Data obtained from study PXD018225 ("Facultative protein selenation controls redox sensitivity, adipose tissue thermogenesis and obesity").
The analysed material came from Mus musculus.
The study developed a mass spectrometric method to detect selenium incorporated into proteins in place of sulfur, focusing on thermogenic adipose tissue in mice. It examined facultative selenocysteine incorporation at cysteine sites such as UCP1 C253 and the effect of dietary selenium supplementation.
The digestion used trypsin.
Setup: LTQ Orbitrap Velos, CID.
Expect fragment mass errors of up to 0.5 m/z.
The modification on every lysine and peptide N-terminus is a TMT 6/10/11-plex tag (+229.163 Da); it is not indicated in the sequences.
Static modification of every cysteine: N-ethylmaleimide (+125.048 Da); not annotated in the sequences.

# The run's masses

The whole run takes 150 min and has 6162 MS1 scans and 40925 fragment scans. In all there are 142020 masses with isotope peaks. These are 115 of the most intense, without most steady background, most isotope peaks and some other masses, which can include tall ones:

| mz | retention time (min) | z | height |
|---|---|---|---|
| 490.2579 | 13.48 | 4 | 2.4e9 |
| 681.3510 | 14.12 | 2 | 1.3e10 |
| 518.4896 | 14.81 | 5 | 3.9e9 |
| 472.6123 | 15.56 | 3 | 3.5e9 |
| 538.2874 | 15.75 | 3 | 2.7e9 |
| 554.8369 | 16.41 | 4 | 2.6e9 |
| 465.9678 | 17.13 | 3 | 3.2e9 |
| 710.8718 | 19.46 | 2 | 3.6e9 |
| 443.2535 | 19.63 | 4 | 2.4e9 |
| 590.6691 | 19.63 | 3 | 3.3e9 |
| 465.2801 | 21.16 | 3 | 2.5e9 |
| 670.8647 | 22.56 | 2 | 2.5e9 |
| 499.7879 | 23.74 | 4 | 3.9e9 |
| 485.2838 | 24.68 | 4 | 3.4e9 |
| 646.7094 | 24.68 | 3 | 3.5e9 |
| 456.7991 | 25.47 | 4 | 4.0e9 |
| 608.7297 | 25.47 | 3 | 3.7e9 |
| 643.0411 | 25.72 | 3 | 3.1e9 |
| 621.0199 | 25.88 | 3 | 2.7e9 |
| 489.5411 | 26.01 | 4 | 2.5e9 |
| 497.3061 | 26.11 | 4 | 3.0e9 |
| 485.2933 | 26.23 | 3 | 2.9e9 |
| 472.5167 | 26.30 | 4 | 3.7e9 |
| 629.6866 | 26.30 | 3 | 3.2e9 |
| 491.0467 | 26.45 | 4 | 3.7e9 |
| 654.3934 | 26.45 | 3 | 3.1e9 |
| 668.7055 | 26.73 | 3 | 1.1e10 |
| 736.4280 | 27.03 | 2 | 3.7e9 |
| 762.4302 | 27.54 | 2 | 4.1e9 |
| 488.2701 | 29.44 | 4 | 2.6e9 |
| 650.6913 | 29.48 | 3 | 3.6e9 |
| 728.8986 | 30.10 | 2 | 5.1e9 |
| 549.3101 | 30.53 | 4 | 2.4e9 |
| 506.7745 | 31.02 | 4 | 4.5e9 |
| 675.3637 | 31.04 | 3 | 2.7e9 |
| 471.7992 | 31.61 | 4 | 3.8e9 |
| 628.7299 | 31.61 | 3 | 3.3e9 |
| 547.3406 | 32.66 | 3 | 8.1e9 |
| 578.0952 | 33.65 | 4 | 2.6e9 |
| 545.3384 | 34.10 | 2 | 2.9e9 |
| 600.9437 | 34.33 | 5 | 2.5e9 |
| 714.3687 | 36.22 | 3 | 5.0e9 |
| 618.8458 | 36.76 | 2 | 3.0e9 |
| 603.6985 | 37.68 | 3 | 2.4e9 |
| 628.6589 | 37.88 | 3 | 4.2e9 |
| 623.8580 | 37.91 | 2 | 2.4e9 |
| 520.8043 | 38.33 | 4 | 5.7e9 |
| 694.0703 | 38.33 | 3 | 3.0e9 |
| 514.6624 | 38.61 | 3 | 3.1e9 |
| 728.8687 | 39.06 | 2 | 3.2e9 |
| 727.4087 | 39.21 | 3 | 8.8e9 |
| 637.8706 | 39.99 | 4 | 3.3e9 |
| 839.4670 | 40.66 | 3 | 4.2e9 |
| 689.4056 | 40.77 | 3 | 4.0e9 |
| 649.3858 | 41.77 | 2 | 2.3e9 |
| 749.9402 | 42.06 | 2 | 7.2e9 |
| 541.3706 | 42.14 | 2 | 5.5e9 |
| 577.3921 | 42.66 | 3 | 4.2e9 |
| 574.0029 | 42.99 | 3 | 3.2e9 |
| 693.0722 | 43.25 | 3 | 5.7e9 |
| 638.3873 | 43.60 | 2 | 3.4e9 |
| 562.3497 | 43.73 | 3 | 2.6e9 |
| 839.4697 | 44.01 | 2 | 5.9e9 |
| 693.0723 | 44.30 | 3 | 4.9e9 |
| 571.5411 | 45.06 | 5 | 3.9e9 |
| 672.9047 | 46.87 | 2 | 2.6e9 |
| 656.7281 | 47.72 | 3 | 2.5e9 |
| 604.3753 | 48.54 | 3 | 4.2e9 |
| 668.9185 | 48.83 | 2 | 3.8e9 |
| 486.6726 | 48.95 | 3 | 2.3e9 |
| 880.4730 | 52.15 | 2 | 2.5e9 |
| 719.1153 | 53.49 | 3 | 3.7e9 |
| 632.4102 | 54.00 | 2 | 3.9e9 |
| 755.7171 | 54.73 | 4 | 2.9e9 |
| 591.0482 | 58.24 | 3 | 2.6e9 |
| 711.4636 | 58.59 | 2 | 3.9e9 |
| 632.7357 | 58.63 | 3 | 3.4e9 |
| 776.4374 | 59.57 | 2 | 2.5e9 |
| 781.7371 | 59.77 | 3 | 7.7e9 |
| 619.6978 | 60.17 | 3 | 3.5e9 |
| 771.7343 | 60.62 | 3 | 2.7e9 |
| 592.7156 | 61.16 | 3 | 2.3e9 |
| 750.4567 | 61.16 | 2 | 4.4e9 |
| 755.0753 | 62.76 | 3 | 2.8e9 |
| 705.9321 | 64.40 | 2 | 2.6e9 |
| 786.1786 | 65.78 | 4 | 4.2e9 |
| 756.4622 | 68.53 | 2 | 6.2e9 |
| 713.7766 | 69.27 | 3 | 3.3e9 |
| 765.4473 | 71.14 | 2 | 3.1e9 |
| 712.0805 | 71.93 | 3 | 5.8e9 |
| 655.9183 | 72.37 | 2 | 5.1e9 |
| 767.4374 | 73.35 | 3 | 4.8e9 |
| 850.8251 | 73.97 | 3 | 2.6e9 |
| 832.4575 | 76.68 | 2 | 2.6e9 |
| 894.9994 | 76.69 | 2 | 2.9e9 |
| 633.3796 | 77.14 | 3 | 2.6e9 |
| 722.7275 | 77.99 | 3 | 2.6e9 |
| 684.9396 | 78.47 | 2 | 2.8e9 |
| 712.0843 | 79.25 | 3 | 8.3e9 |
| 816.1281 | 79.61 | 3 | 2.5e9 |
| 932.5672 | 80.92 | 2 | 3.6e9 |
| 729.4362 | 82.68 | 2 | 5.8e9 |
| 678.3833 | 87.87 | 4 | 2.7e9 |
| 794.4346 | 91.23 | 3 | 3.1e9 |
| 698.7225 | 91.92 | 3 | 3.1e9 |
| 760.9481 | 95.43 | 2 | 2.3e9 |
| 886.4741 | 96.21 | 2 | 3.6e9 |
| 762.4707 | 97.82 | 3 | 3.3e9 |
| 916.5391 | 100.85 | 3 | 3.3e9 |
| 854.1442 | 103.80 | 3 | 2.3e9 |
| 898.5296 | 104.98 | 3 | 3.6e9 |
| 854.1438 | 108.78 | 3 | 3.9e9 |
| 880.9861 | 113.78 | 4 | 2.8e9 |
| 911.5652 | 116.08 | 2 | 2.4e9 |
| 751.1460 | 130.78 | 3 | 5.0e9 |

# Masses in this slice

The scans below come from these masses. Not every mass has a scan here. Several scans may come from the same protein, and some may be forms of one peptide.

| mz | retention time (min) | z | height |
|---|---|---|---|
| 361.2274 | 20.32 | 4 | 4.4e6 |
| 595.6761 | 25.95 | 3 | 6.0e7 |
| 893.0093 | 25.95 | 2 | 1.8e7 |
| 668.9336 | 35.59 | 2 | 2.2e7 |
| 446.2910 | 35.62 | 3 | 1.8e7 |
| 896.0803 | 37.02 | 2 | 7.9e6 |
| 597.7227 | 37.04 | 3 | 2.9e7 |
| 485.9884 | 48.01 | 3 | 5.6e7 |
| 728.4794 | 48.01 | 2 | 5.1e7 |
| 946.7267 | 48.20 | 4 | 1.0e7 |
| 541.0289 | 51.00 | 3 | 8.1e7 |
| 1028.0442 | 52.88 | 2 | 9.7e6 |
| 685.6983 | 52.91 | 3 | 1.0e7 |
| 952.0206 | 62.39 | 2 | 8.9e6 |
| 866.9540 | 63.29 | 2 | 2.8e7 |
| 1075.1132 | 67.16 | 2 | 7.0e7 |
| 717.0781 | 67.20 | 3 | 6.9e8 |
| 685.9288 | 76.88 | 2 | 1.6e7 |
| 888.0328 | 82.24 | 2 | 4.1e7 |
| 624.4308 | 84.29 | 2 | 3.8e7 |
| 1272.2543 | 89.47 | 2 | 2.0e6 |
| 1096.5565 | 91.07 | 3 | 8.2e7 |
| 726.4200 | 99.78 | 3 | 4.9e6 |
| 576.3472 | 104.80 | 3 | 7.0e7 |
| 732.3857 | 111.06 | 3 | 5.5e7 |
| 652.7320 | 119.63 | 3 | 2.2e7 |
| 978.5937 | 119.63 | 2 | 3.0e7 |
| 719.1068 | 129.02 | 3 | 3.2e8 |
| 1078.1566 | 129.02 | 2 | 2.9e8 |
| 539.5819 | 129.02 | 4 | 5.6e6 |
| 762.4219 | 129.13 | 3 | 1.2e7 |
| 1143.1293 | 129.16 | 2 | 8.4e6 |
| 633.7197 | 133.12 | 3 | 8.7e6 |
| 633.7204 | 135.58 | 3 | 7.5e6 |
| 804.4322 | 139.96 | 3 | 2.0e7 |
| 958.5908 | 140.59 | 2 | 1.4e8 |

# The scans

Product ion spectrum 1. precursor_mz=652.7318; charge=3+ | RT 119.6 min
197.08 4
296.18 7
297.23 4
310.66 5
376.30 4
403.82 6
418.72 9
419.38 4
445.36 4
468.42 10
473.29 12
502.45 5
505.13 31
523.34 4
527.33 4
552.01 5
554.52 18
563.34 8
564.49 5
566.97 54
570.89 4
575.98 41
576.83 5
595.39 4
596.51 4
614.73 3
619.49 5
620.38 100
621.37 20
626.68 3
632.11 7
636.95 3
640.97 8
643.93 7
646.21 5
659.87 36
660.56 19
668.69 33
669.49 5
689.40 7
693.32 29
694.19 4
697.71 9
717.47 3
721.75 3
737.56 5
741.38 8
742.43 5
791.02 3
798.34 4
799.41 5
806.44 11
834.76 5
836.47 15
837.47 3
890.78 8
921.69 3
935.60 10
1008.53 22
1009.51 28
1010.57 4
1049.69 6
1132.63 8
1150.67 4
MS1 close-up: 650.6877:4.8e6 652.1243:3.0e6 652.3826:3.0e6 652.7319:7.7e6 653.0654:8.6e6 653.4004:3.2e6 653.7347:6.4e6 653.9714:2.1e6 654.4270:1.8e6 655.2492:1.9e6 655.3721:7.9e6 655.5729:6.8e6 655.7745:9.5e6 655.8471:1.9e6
Fragment ions: y1 at 376.30, y2 at 523.34, y3 at 620.38, y4 at 806.44, b3 at 527.33, b5 at 737.56, b6 at 836.47, b6++ at 418.72, b7 at 935.60, b7++ at 468.42, b8 at 1049.69, b9 at 1150.67, b9++ at 575.98, b10++ at 668.69, b11++ at 717.47, b12++ at 791.02, y2-H2O at 505.13, b9-H2O at 1132.63, b9-H2O++ at 566.97, b10-H2O++ at 659.87, y3 M+1 at 621.37, b6 M+1 at 837.47
Matches:
1. SPLPLVVNTWPFK [99%]

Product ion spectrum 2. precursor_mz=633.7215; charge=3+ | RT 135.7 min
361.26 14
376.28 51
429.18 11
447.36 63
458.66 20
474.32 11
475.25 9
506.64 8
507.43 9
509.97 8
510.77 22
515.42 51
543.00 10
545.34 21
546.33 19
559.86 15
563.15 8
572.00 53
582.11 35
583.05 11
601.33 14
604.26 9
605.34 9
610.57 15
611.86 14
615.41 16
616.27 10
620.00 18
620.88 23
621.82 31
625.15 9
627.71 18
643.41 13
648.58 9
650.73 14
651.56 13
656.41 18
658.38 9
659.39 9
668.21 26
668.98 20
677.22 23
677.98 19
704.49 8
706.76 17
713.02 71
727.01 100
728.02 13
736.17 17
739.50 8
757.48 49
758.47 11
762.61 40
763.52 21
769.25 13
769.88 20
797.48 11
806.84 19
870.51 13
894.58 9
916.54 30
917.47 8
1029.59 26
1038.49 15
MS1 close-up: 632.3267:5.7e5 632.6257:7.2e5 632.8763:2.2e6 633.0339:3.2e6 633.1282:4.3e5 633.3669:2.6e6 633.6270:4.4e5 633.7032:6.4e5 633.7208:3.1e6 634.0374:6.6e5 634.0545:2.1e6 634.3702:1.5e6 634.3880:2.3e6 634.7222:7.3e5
Fragment ions: y1 at 376.28, y2 at 447.36, y4 at 643.41, y5 at 757.48, y6 at 870.51, b4 at 656.41, b6 at 916.54, b7 at 1029.59, b8++ at 572.00, b11++ at 727.01, b12++ at 762.61, a3 or b7++ at 515.42, y5 M+1 at 758.47, b6 M+1 at 917.47
Matches:
1. TVLIMELINN[Ammonia-loss]VAK [60%]
2. TVLIMELIN[Ammonia-loss]NVAK [15%]
Same sequence; the site is what is uncertain.

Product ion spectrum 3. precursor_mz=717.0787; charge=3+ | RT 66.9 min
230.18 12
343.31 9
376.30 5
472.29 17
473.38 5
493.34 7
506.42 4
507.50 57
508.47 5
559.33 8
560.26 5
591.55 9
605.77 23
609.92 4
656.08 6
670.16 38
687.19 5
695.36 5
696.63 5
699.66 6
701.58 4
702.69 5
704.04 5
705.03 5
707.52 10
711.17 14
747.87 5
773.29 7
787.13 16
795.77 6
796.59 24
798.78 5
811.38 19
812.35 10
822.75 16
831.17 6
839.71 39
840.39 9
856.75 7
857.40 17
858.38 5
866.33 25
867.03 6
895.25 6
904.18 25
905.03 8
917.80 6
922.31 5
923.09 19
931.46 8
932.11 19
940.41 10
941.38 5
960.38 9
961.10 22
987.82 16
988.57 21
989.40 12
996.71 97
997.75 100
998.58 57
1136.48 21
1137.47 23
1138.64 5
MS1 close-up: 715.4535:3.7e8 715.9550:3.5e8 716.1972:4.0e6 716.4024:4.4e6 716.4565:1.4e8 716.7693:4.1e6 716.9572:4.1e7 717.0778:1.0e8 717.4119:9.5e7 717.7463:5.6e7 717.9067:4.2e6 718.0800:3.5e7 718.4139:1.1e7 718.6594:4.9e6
Fragment ions: y4 at 506.42, y7 at 811.38, y8 at 940.41, y10 at 1136.48, y13++ at 839.71, y14++ at 904.18, b1 at 343.31, b2 at 472.29, b3 at 559.33, b5++ at 507.50, b7++ at 605.77, b8++ at 670.16, b11++ at 822.75, b12++ at 866.33, b13++ at 931.46, b5-NH3 at 996.71, b10++ or y12-H2O++ at 787.13, precursor-H2O+++ at 711.17, b2 M+1 at 473.38, y7 M+1 at 812.35, y8 M+1 at 941.38
Matches:
1. LESPKPVESFASMLR [99%]

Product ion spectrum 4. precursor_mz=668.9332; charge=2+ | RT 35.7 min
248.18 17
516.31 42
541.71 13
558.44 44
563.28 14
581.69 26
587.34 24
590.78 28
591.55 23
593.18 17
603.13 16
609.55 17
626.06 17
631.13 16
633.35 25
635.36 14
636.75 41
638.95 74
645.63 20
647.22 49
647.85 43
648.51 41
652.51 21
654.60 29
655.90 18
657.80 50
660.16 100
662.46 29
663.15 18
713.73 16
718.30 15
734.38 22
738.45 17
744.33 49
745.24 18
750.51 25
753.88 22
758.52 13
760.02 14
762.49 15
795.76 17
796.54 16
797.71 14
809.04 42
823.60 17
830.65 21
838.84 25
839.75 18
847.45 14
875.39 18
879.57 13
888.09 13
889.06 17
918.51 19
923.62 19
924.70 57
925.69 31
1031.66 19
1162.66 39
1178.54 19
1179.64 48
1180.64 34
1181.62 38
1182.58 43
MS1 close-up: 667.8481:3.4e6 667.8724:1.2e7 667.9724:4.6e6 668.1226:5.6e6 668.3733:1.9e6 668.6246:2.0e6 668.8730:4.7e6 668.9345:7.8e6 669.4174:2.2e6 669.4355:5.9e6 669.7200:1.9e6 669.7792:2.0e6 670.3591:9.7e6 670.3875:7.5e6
Fragment ions: y6 at 750.51, b1 at 587.34, b2 at 734.38, b3 at 847.45, b4 at 918.51, b5 at 1031.66, b5++ at 516.31, b6 at 1162.66, b3-NH3 at 830.65, precursor-H2O++ at 660.16
Matches:
1. KFLALMR [95%]

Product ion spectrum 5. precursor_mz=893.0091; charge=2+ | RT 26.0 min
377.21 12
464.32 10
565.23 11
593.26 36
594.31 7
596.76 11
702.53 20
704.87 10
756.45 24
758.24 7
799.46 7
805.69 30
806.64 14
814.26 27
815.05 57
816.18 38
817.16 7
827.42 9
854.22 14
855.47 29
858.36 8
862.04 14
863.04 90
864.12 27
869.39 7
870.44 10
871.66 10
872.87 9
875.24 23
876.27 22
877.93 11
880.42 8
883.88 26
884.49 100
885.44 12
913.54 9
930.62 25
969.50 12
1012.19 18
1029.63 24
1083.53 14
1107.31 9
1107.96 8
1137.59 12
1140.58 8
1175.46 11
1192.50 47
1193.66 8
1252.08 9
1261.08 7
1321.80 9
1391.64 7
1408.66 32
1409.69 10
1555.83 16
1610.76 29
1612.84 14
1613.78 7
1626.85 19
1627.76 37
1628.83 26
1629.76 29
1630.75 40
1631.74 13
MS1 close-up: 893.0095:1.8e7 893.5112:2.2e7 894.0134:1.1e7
Fragment ions: y4 at 702.53, y6 at 930.62, y7 at 1029.63, y8 at 1192.50, y8++ at 596.76, y9 at 1321.80, y10 at 1408.66, y10++ at 704.87, b1 at 377.21, b2 at 464.32, b3 at 593.26, b4 at 756.45, b5 at 855.47, b6 at 969.50, b7 at 1083.53, b8 at 1140.58, b10 at 1610.76, y5-NH3 at 799.46, y6-NH3 at 913.54, y10-NH3 at 1391.64, a3 at 565.23, a5 at 827.42, precursor-H2O++ at 883.88, b3 M+1 at 594.31, y8 M+1 at 1193.66, y10 M+1 at 1409.69
Matches:
1. FSEYVNNGLKR [99%]

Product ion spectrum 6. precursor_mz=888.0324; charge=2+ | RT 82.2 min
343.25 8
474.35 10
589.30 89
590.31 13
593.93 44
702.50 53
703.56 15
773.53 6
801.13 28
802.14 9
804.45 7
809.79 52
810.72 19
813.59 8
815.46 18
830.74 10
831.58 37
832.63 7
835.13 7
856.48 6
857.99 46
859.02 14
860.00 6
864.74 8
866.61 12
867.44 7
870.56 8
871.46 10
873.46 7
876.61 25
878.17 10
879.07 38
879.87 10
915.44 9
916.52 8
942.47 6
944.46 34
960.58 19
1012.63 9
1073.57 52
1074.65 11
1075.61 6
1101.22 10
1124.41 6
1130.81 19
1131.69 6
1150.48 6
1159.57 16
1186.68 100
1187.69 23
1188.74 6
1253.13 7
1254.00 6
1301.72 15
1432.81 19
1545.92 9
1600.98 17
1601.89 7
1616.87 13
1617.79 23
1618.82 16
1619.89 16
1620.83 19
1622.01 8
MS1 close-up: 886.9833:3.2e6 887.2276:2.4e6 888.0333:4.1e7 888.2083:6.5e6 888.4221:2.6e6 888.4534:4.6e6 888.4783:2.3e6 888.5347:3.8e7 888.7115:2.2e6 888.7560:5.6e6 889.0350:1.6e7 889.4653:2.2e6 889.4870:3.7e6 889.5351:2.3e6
Fragment ions: y4 at 702.50, y5 at 831.58, y6 at 960.58, y8 at 1186.68, y8++ at 593.93, y9 at 1301.72, y10 at 1432.81, b1 at 343.25, b2 at 474.35, b3 at 589.30, b5 at 815.46, b6 at 944.46, b10 at 1600.98, b10++ at 801.13, y5-H2O at 813.59, y6-H2O at 942.47, y7 or b7 at 1073.57, precursor-H2O++ at 879.07, b3 M+1 at 590.31, y4 M+1 at 703.56, y5 M+1 at 832.63, y8 M+1 at 1187.69, b10 M+1 at 1601.89
Matches:
1. LMDLLEEGLKR [99%]

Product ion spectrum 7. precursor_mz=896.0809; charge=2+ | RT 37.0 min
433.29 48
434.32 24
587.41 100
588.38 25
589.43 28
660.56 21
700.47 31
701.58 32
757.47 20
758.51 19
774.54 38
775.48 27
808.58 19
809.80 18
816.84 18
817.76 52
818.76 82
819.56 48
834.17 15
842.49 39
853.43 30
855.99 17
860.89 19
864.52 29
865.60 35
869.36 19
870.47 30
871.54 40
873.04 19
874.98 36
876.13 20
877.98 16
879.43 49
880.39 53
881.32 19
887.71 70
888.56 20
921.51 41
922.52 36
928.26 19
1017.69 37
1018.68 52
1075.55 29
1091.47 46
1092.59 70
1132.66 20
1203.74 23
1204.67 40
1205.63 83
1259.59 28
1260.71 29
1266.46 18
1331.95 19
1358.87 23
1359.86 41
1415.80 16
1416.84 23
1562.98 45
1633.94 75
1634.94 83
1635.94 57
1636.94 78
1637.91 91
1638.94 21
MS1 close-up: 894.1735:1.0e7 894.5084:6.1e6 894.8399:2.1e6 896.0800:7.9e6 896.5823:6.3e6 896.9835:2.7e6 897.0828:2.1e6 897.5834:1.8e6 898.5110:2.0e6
Fragment ions: y2 at 433.29, y4 at 589.43, y5 at 660.56, y7 at 774.54, y8 at 921.51, y10 at 1091.47, y11 at 1204.67, b1 at 587.41, b2 at 700.47, b3 at 757.47, b4 at 870.47, b5 at 1017.69, b10 at 1358.87, b11 at 1415.80, b1 M+1 at 588.38
Matches:
1. KIGLFGGAGVGK [99%]

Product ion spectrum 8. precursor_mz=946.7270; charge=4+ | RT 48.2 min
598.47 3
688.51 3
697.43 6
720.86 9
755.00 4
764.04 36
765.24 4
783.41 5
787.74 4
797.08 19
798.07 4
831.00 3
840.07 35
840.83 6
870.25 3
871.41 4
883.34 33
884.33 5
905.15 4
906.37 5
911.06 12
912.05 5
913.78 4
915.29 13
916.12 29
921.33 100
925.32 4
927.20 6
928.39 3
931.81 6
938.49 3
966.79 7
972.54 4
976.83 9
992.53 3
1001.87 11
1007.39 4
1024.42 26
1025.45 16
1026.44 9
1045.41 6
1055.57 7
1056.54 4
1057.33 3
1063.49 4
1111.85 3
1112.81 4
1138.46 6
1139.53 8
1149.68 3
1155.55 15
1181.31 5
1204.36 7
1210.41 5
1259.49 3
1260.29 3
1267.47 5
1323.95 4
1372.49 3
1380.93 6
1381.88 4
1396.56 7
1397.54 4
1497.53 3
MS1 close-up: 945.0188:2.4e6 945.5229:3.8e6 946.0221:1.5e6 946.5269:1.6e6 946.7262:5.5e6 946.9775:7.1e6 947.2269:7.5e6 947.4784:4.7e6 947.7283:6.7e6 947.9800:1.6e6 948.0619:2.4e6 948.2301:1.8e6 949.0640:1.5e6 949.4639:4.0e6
Fragment ions: y6 at 783.41, y9 at 1024.42, y10 at 1138.46, y11 at 1267.47, y12 at 1396.56, b7 at 1055.57, b16+++ at 720.86, b17+++ at 764.04, b18+++ at 797.08, b19+++ at 840.07, y9-NH3 at 1007.39, y9 M+1 at 1025.45, b7 M+1 at 1056.54, y12 M+1 at 1397.54
Matches:
1. FYIEGSEPGKQGTVHAEVEENPGSGQFEFR [99%]

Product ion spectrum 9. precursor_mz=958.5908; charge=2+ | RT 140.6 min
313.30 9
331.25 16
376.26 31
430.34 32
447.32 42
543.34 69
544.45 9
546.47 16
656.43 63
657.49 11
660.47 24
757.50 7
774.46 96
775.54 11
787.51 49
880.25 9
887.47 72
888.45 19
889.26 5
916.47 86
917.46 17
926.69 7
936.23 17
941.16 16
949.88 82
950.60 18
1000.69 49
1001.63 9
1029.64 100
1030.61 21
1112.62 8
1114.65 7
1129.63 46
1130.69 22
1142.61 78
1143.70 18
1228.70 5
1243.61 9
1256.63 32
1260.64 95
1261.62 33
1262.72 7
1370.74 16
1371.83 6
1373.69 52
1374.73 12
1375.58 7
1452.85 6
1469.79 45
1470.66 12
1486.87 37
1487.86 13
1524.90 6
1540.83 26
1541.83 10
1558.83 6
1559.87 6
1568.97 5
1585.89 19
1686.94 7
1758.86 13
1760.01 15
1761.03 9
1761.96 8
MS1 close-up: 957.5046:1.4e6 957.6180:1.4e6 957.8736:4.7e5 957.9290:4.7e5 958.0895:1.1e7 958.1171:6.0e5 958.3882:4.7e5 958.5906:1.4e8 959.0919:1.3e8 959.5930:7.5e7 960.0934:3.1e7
Fragment ions: y1 at 376.26, y2 at 447.32, y3 at 546.47, y4 at 660.47, y5 at 774.46, y6 at 887.47, y7 at 1000.69, y8 at 1129.63, y9 at 1260.64, y10 at 1373.69, y11 at 1486.87, y12 at 1585.89, b1 at 331.25, b2 at 430.34, b3 at 543.34, b4 at 656.43, b5 at 787.51, b6 at 916.47, b7 at 1029.64, b8 at 1142.61, b9 at 1256.63, b10 at 1370.74, b11 at 1469.79, b12 at 1540.83, y5-NH3 at 757.50, y8-NH3 at 1112.62, y9-NH3 at 1243.61, y12-NH3 at 1568.97, b11-NH3 at 1452.85, a8 at 1114.65, a9 at 1228.70, precursor-H2O++ at 949.88, b3 M+1 at 544.45, b4 M+1 at 657.49, y5 M+1 at 775.54, y6 M+1 at 888.45, b6 M+1 at 917.46, y7 M+1 at 1001.63, b7 M+1 at 1030.61, y8 M+1 at 1130.69, b8 M+1 at 1143.70, y9 M+1 at 1261.62, b10 M+1 at 1371.83, y10 M+1 at 1374.73, b11 M+1 at 1470.66, y11 M+1 at 1487.86, b12 M+1 at 1541.83
Matches:
1. TVLIMELINNVAK [99%]

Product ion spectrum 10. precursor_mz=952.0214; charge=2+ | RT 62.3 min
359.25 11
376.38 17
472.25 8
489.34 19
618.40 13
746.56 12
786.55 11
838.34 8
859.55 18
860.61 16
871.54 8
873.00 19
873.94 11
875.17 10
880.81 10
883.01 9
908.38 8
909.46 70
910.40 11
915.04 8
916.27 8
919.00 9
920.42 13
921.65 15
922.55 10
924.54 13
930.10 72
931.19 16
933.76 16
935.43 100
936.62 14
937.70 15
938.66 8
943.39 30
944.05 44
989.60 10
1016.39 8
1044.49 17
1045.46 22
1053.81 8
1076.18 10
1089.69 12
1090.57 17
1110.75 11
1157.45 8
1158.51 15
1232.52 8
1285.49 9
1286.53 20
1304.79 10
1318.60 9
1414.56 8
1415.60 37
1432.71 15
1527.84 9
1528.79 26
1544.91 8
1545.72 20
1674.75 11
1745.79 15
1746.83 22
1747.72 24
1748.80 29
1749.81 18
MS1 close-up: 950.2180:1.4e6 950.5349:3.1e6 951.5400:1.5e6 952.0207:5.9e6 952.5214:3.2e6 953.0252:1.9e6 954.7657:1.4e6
Fragment ions: y1 at 376.38, y2 at 489.34, y3 at 618.40, y4 at 746.56, y5 at 859.55, y7 at 1089.69, y10 at 1544.91, b1 at 359.25, b2 at 472.25, b6 at 1044.49, b7 at 1157.45, b8 at 1285.49, b10 at 1527.84, a4 at 786.55, precursor-H2O++ at 943.39
Matches:
1. ELNCTELQELK [90%]

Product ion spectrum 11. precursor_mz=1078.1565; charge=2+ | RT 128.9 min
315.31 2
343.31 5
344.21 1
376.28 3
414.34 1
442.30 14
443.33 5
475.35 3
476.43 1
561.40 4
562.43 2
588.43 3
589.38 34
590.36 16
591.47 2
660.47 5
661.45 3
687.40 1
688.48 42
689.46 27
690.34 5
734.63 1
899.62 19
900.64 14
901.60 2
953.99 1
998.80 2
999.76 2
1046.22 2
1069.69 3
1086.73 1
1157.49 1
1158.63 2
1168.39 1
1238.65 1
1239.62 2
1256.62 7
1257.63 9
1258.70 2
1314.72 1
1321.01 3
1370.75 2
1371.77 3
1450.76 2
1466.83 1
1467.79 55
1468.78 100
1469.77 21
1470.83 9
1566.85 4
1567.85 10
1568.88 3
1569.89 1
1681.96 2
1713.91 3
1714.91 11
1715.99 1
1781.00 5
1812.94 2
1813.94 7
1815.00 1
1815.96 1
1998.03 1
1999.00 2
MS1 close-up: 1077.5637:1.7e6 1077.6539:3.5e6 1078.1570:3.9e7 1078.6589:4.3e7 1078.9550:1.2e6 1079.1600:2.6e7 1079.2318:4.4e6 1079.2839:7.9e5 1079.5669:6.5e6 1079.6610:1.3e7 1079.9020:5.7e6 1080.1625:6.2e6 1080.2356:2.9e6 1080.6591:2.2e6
Fragment ions: y1 at 376.28, y2 at 475.35, y3 at 588.43, y4 at 689.46, y6 at 899.62, y7 at 998.80, y11 at 1467.79, y12 at 1566.85, y13 at 1713.91, b1 at 343.31, b2 at 442.30, b3 at 589.38, b4 at 688.48, b9 at 1256.62, b11 at 1466.83, b12 at 1567.85, y11-NH3 at 1450.76, b9-H2O at 1238.65, b9-NH3 at 1239.62, a2 at 414.34, a3 at 561.40, a4 at 660.47, b2 M+1 at 443.33, y2 M+1 at 476.43, b3 M+1 at 590.36, y4 M+1 at 690.34, y6 M+1 at 900.64, b12 M+1 at 1568.88
Matches:
1. IVFVPGCSVPLTIVK [99%]

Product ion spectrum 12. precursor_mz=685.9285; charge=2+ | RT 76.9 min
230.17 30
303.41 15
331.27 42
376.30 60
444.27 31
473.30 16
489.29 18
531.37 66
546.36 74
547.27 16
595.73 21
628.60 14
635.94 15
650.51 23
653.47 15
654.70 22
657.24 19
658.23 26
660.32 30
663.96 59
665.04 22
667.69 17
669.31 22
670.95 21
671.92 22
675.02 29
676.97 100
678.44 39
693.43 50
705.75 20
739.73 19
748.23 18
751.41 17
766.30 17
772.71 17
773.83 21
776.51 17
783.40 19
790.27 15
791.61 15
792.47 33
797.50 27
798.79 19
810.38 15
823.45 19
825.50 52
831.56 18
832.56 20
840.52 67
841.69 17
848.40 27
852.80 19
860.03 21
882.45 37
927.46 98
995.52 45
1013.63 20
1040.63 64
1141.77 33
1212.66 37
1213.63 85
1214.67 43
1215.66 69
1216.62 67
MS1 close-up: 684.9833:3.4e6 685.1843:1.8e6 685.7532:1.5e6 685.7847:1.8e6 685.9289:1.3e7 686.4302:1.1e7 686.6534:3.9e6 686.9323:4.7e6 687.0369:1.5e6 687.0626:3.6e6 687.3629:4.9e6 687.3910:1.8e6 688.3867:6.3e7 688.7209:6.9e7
Fragment ions: y1 at 376.30, y2 at 489.29, y3 at 546.36, y4 at 693.43, y5 at 840.52, y6 at 927.46, y7 at 1040.63, b1 at 331.27, b2 at 444.27, b3 at 531.37, b4 at 678.44, b5 at 825.50, b6 at 882.45, b7 at 995.52, y5-NH3 at 823.45, a5 at 797.50, precursor-H2O++ at 676.97, y3 M+1 at 547.27, y5 M+1 at 841.69
Matches:
1. TLSFFGLK [99%]

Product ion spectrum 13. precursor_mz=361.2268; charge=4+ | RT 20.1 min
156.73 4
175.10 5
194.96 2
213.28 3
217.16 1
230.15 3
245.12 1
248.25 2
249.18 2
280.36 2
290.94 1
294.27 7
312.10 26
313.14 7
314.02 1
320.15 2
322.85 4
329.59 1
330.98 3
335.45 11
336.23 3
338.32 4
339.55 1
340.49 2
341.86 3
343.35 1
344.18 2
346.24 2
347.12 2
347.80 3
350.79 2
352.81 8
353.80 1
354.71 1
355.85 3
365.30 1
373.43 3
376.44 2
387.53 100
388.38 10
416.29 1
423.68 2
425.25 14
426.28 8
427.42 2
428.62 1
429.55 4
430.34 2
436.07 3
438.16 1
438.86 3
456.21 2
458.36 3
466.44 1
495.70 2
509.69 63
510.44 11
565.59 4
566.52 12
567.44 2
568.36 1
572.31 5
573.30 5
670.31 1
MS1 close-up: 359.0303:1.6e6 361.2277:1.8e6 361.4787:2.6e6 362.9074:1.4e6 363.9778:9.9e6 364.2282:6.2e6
Fragment ions: y1 at 175.10, y2 at 312.10, y3 at 425.25, y4 at 572.31, y5++ at 335.45, b2++ at 387.53, b4++ at 509.69
Matches:
1. WKPFLHR [95%]

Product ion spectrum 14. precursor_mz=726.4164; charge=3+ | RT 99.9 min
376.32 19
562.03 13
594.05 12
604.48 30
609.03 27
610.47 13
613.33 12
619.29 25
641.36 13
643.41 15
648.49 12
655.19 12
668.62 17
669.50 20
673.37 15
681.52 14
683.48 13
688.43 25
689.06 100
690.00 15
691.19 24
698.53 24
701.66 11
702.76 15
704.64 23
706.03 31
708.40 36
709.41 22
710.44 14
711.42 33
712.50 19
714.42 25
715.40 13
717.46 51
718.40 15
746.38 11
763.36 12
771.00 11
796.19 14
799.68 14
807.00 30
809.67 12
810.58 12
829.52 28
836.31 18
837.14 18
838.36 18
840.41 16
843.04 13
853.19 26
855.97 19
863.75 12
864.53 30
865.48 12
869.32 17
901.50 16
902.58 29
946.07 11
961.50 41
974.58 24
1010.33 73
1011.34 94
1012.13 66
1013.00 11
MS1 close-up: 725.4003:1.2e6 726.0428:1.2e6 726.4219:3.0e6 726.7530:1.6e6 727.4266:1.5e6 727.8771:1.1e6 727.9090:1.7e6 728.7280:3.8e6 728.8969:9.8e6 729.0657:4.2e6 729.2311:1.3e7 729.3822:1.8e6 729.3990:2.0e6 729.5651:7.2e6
Fragment ions: y1 at 376.32, y11++ at 853.19, y12++ at 902.58, y13++ at 946.07, b4 at 604.48, b5 at 717.46, b13++ at 901.50, y7++ or b9++ at 609.03, y4 or b6 at 864.53, y5 or b7 at 961.50, b5 M+1 at 718.40
Matches:
1. GSVMLFPVRPCLFK [90%]

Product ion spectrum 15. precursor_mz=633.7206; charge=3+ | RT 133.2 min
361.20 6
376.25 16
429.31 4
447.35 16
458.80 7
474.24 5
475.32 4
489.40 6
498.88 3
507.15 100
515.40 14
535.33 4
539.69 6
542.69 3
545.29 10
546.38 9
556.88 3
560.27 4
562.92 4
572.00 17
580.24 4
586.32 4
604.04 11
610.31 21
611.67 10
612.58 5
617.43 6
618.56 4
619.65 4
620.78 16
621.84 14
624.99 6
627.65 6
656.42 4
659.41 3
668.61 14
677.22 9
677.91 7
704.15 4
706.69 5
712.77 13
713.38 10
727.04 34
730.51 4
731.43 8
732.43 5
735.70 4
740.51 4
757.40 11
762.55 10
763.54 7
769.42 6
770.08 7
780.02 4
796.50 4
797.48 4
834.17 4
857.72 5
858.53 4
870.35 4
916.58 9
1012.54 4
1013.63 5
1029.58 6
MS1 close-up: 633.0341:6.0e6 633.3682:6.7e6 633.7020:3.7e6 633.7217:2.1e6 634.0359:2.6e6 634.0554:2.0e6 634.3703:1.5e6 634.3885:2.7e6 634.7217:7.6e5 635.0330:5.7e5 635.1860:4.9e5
Compared with scan 9, the neutral mass is about 17.03 Da lighter. The peaks in common include scan 9's b4, b6, b7, y1, y2 and y3. Shifted by that mass: scan 9's y5 to 757.40.
Fragment ions: y1 at 376.25, y2 at 447.35, y3 at 546.38, y5 at 757.40, y8++ at 556.88, b4 at 656.42, b6 at 916.58, b6++ at 458.80, b7 at 1029.58, b8++ at 572.00, b9++ at 620.78, b10++ at 677.22, b11++ at 727.04, b12++ at 762.55, y2-H2O at 429.31, b10-H2O++ at 668.61, a3 or b7++ at 515.40
Matches:
1. TVLIMELIN[Ammonia-loss]NVAK [50%]
2. TVLIMELINN[Ammonia-loss]VAK [25%]
Same sequence; the site is what is uncertain.

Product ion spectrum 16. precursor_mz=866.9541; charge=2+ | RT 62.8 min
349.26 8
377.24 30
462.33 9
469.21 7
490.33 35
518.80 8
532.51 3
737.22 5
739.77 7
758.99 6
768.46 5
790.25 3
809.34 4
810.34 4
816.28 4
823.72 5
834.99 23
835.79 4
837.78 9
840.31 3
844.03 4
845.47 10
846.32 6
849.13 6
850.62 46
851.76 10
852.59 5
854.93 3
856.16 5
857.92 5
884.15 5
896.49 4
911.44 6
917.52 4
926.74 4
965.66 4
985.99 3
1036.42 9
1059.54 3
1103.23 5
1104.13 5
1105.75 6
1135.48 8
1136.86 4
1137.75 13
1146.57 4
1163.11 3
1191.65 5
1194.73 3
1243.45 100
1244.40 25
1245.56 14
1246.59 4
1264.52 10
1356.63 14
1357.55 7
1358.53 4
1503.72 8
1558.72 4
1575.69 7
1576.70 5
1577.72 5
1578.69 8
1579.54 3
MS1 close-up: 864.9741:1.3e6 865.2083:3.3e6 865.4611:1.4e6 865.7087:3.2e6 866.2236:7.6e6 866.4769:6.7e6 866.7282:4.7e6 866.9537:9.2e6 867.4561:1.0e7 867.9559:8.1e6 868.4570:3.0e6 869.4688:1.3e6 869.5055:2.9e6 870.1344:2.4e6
Fragment ions: y3 at 469.21, y6 at 768.46, y7 at 896.49, y8 at 1059.54, y9 at 1146.57, y10 at 1243.45, y11 at 1356.63, b1 at 377.24, b2 at 490.33, b6 at 965.66, b7 at 1036.42, b8 at 1135.48, b9 at 1264.52, b11 at 1558.72, a1 at 349.26, a2 at 462.33, a5 at 809.34, precursor-H2O++ at 857.92, y10 M+1 at 1244.40, y11 M+1 at 1357.55
Matches:
1. FLPSYQAVEYMR [99%]

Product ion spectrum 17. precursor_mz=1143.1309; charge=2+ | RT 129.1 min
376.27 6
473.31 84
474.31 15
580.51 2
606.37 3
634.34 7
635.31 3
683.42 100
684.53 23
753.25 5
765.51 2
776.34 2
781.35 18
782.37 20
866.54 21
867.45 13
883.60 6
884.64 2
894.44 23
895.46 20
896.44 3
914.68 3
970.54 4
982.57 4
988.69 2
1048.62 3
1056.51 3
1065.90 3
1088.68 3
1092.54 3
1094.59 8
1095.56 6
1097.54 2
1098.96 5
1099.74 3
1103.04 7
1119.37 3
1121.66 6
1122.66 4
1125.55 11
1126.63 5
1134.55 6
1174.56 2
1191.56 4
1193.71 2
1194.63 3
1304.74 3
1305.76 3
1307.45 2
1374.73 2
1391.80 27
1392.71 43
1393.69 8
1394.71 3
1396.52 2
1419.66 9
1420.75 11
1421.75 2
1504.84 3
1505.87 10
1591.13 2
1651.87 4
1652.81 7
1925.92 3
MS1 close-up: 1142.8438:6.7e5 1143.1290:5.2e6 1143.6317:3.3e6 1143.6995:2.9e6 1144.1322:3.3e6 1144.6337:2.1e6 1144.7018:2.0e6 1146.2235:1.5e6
Fragment ions: y1 at 376.27, y5 at 765.51, y6 at 866.54, y8 at 1094.59, y9 at 1193.71, y11 at 1391.80, y12 at 1504.84, y13 at 1651.87, b3 at 634.34, b4 at 781.35, b5 at 894.44, b7 at 1092.54, b8 at 1191.56, b9 at 1304.74, b10 at 1419.66, y11-NH3 at 1374.73, b8-NH3 at 1174.56, a3 at 606.37, b3 M+1 at 635.31, y6 M+1 at 867.45, y8 M+1 at 1095.56
Matches:
1. MSWFLPTVLDTGQGFK [99%]

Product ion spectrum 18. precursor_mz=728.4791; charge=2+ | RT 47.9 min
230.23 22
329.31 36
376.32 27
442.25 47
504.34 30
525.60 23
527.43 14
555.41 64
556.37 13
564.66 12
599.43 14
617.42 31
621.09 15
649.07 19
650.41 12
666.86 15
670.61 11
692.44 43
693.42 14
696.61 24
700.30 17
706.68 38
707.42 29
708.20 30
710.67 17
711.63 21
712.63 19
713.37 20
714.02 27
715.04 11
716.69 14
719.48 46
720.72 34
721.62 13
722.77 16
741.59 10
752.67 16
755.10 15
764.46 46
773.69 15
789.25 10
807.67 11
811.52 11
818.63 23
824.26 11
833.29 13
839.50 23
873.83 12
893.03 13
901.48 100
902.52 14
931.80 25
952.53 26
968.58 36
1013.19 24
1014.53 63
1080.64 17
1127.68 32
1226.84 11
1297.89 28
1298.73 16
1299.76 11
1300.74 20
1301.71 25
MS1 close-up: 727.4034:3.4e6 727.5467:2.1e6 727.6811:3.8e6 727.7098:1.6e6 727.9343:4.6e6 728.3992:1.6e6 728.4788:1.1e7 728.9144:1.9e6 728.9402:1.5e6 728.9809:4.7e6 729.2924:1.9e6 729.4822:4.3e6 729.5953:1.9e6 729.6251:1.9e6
Fragment ions: y1 at 376.32, y2 at 504.34, y3 at 617.42, y4 at 764.46, y5 at 901.48, y6 at 1014.53, y7 at 1127.68, b1 at 329.31, b2 at 442.25, b3 at 555.41, b4 at 692.44, b5 at 839.50, b6 at 952.53, b7 at 1080.64, y3-H2O at 599.43, a3 at 527.43, a5 at 811.52, precursor-H2O++ at 719.48, b3 M+1 at 556.37, b4 M+1 at 693.42, y5 M+1 at 902.52
Matches:
1. VLLHFIQK [99%]

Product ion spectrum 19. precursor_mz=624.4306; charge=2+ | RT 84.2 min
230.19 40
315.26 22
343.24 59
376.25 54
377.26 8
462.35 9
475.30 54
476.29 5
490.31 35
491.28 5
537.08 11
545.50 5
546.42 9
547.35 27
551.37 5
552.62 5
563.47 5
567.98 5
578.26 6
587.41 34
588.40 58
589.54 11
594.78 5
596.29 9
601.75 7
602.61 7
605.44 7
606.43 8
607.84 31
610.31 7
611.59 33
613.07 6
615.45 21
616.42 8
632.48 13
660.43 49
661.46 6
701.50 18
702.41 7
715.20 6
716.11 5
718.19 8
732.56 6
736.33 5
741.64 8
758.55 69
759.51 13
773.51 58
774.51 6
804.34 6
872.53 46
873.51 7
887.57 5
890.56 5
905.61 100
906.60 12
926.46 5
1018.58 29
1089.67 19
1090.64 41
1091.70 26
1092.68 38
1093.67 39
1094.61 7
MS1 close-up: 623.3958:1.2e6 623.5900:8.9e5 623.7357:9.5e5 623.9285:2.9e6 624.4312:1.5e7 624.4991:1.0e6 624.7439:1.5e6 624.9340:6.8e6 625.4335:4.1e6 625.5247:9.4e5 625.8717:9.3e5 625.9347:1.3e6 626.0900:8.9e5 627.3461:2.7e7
Fragment ions: y1 at 376.25, y2 at 475.30, y3 at 588.40, y4 at 701.50, y5 at 758.55, y6 at 905.61, b1 at 343.24, b2 at 490.31, b3 at 547.35, b4 at 660.43, b5 at 773.51, b6 at 872.53, y6-H2O at 887.57, a1 at 315.26, a2 at 462.35, precursor-H2O++ at 615.45, y1 M+1 at 377.26, y2 M+1 at 476.29, b2 M+1 at 491.28, y3 M+1 at 589.54, b4 M+1 at 661.46, y4 M+1 at 702.41, y5 M+1 at 759.51, b5 M+1 at 774.51, b6 M+1 at 873.51, y6 M+1 at 906.60
Matches:
1. LFGLLVK [99%]

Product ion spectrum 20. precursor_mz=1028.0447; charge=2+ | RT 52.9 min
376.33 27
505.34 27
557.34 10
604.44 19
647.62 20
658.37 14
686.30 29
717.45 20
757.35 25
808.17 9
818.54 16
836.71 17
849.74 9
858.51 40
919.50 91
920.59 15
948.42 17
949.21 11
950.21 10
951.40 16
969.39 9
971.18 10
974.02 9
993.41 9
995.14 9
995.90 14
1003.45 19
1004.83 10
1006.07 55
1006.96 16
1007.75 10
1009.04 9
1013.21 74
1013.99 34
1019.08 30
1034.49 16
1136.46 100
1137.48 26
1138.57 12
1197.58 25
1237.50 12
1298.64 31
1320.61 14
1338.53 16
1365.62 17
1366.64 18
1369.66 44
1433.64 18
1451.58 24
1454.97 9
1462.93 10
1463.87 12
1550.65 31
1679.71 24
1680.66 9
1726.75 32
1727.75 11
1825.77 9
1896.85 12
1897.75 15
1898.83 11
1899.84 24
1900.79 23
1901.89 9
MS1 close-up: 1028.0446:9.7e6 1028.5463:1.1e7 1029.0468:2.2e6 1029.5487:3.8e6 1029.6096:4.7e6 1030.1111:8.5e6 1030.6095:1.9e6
Fragment ions: y1 at 376.33, y2 at 505.34, y3 at 604.44, y4 at 717.45, y5 at 818.54, y6 at 919.50, y7 at 1034.49, y8 at 1197.58, y9 at 1298.64, y10 at 1369.66, y12 at 1726.75, b2 at 557.34, b3 at 686.30, b4 at 757.35, b5 at 858.51, b7 at 1136.46, b8 at 1237.50, b9 at 1338.53, b10 at 1451.58, b11 at 1550.65, b12 at 1679.71, b6-H2O at 1003.45, b9-H2O at 1320.61, b10-H2O at 1433.64, a3 at 658.37, a6 at 993.41, precursor-H2O++ at 1019.08, y6 M+1 at 920.59, b7 M+1 at 1137.48, b12 M+1 at 1680.66, y12 M+1 at 1727.75
Matches:
1. VCEATYDTTLVEK [99%]

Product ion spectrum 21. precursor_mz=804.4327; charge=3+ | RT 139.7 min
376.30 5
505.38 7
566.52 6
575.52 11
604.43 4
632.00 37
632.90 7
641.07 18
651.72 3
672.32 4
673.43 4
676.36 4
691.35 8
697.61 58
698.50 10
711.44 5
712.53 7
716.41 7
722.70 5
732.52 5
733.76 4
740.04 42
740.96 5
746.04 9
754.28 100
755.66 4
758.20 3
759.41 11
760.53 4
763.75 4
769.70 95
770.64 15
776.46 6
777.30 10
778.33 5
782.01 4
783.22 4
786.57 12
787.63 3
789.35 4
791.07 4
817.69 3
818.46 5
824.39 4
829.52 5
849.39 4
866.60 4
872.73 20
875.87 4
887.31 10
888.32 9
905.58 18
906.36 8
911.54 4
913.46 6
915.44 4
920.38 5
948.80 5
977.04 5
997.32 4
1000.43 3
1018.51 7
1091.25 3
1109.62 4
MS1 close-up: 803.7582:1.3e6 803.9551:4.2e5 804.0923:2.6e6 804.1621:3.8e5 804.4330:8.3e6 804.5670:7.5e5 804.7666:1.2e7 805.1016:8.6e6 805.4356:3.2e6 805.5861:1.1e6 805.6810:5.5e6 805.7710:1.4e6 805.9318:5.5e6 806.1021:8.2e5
Fragment ions: y8 at 777.30, y9 at 905.58, y10 at 1018.51, b9++ at 641.07, b10++ at 697.61, b11++ at 754.28, y8-H2O at 759.41, y9-H2O at 887.31, y8-H2O M+1 at 760.53, y8 M+1 at 778.33
Matches:
1. YYPLQATTLLIQPMEATAAS [60%]

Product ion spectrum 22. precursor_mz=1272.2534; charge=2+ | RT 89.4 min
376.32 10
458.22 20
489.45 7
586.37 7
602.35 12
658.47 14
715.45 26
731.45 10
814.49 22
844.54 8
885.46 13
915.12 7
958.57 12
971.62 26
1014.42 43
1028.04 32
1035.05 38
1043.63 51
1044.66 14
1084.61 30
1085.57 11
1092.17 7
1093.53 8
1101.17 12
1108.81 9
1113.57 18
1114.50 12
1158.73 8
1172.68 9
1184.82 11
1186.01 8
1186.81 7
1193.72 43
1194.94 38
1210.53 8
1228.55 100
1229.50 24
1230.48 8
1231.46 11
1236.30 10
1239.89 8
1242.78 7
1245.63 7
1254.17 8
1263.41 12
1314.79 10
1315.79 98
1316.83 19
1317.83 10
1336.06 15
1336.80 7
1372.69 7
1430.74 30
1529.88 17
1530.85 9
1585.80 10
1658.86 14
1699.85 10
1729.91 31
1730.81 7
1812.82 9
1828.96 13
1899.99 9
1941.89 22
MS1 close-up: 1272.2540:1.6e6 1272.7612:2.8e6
Fragment ions: y1 at 376.32, y2 at 489.45, y3 at 602.35, y4 at 731.45, y5 at 844.54, y6 at 958.57, y7 at 1315.79, y8 at 1430.74, y9 at 1529.88, y10 at 1658.86, y11 at 1729.91, y12 at 1828.96, y12++ at 915.12, y14++ at 1043.63, y15++ at 1101.17, b2 at 458.22, b3 at 586.37, b4 at 715.45, b5 at 814.49, b6 at 885.46, b7 at 1014.42, b8 at 1113.57, b9 at 1228.55, b10 at 1585.80, b11 at 1699.85, b12 at 1812.82, b13 at 1941.89, b13++ at 971.62, b14++ at 1028.04, b15++ at 1084.61, y15-H2O++ at 1092.17, b9-H2O at 1210.53, precursor-H2O++ at 1263.41, b8 M+1 at 1114.50, b9 M+1 at 1229.50, y7 M+1 at 1316.83, y9 M+1 at 1530.85, y11 M+1 at 1730.81
Matches:
1. LDQEVAEVDKNIELLK [99%]

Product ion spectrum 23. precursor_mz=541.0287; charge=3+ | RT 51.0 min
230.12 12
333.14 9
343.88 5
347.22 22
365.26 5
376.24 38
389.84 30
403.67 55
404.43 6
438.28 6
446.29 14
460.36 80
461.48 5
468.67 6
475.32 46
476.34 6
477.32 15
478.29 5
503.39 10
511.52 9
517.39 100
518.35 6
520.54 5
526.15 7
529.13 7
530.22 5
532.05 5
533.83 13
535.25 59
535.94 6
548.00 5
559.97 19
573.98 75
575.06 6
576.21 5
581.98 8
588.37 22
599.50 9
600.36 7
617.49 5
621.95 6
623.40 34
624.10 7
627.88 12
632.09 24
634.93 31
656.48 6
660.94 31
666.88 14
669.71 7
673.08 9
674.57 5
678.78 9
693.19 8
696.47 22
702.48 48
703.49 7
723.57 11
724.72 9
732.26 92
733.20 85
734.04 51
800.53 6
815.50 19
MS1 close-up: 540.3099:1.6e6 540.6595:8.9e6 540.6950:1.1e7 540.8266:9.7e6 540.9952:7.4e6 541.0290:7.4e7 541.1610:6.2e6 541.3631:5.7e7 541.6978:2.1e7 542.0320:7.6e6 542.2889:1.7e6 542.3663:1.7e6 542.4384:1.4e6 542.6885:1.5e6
Fragment ions: no assignments
Matches: unknown

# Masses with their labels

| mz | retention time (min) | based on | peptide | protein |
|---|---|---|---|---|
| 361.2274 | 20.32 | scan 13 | WKPFLHR | Tmem168 |
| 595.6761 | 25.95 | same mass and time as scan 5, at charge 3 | FSEYVNNGLKR | Timm21 |
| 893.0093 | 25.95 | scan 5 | FSEYVNNGLKR | Timm21 |
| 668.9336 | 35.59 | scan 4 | KFLALMR | Nsf |
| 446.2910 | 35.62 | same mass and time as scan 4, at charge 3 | KFLALMR | Nsf |
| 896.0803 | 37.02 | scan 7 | KIGLFGGAGVGK | Atp5f1b |
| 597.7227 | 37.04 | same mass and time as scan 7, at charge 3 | KIGLFGGAGVGK | Atp5f1b |
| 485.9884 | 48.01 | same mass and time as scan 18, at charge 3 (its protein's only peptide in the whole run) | VLLHFIQK | Prxl2b (rests on one peptide) |
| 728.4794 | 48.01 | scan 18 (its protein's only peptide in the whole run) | VLLHFIQK | Prxl2b (rests on one peptide) |
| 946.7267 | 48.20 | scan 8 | FYIEGSEPGKQGTVHAEVEENPGSGQFEFR | Timm21 |
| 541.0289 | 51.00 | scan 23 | unknown | - |
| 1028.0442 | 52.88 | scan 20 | VCEATYDTTLVEK | Ptp4a1 |
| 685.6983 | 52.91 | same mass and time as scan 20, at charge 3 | VCEATYDTTLVEK | Ptp4a1 |
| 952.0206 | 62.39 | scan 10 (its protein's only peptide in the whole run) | ELNCTELQELK | Tbc1d24 (rests on one peptide) |
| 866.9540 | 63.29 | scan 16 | FLPSYQAVEYMR | Aga |
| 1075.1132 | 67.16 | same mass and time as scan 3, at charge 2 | LESPKPVESFASMLR | Mrps28 |
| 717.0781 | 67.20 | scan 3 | LESPKPVESFASMLR | Mrps28 |
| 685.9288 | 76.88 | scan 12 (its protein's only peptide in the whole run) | TLSFFGLK | Tlr5 (rests on one peptide) |
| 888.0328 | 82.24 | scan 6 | LMDLLEEGLKR | Rars1 |
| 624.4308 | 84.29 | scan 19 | LFGLLVK | Nsf (or a close relative) |
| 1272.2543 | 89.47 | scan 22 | LDQEVAEVDKNIELLK | Tsg101 |
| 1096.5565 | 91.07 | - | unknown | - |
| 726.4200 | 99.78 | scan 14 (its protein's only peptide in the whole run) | GSVMLFPVRPCLFK | Wdr6 (rests on one peptide) |
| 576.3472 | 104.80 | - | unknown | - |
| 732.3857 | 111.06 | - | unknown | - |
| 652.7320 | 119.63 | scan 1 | SPLPLVVNTWPFK | Aga |
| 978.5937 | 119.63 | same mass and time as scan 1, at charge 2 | SPLPLVVNTWPFK | Aga |
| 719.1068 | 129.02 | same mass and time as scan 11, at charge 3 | IVFVPGCSVPLTIVK | Rars1 |
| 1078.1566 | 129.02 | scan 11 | IVFVPGCSVPLTIVK | Rars1 |
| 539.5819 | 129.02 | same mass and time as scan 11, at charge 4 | IVFVPGCSVPLTIVK | Rars1 |
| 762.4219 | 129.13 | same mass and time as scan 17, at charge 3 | MSWFLPTVLDTGQGFK | Tmem168 |
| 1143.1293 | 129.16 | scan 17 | MSWFLPTVLDTGQGFK | Tmem168 |
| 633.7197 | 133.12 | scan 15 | TVLIMELIN[Ammonia-loss]NVAK (uncertain) | Atp5f1b, if the peptide is right |
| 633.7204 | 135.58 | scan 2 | TVLIMELINN[Ammonia-loss]VAK (uncertain) | Atp5f1b, if the peptide is right |
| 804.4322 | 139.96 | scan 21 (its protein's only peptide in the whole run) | YYPLQATTLLIQPMEATAAS (uncertain) | Angptl4, if the peptide is right (rests on one peptide) |
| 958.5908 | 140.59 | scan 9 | TVLIMELINNVAK | Atp5f1b |

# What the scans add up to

- Scans 1 and 16: 2 peptides of N(4)-(beta-N-acetylglucosaminyl)-L-asparaginase (Aga, Q64191). These scans cover residues 25-37 and 266-277 of its 346 residues.
- Scans 4 and 19: 2 peptides of Vesicle-fusing ATPase (Nsf, P46460). These scans cover residues 144-150 and 728-734 of its 744 residues. 1 of the peptides could also come from a close relative.
- Scans 5 and 8: 2 peptides of Mitochondrial import inner membrane translocase subunit Tim21 (Timm21, Q8CCM6). These scans cover residues 178-188 and 193-222 of its 244 residues.
- Scans 6 and 11: 2 peptides of Arginine--tRNA ligase, cytoplasmic (Rars1, Q9D0I9). These scans cover residues 363-377 and 462-472 of its 660 residues.
- Scans 7 and 9: 2 peptides of ATP synthase F(1) complex catalytic subunit beta, mitochondrial (Atp5f1b, P56480). These scans cover residues 201-225 of its 529 residues. Scans 2 and 15 may belong here too.
- Scans 13 and 17: 2 peptides of Transmembrane protein 168 (Tmem168, Q91VX9). These scans cover residues 252-258 and 678-693 of its 697 residues.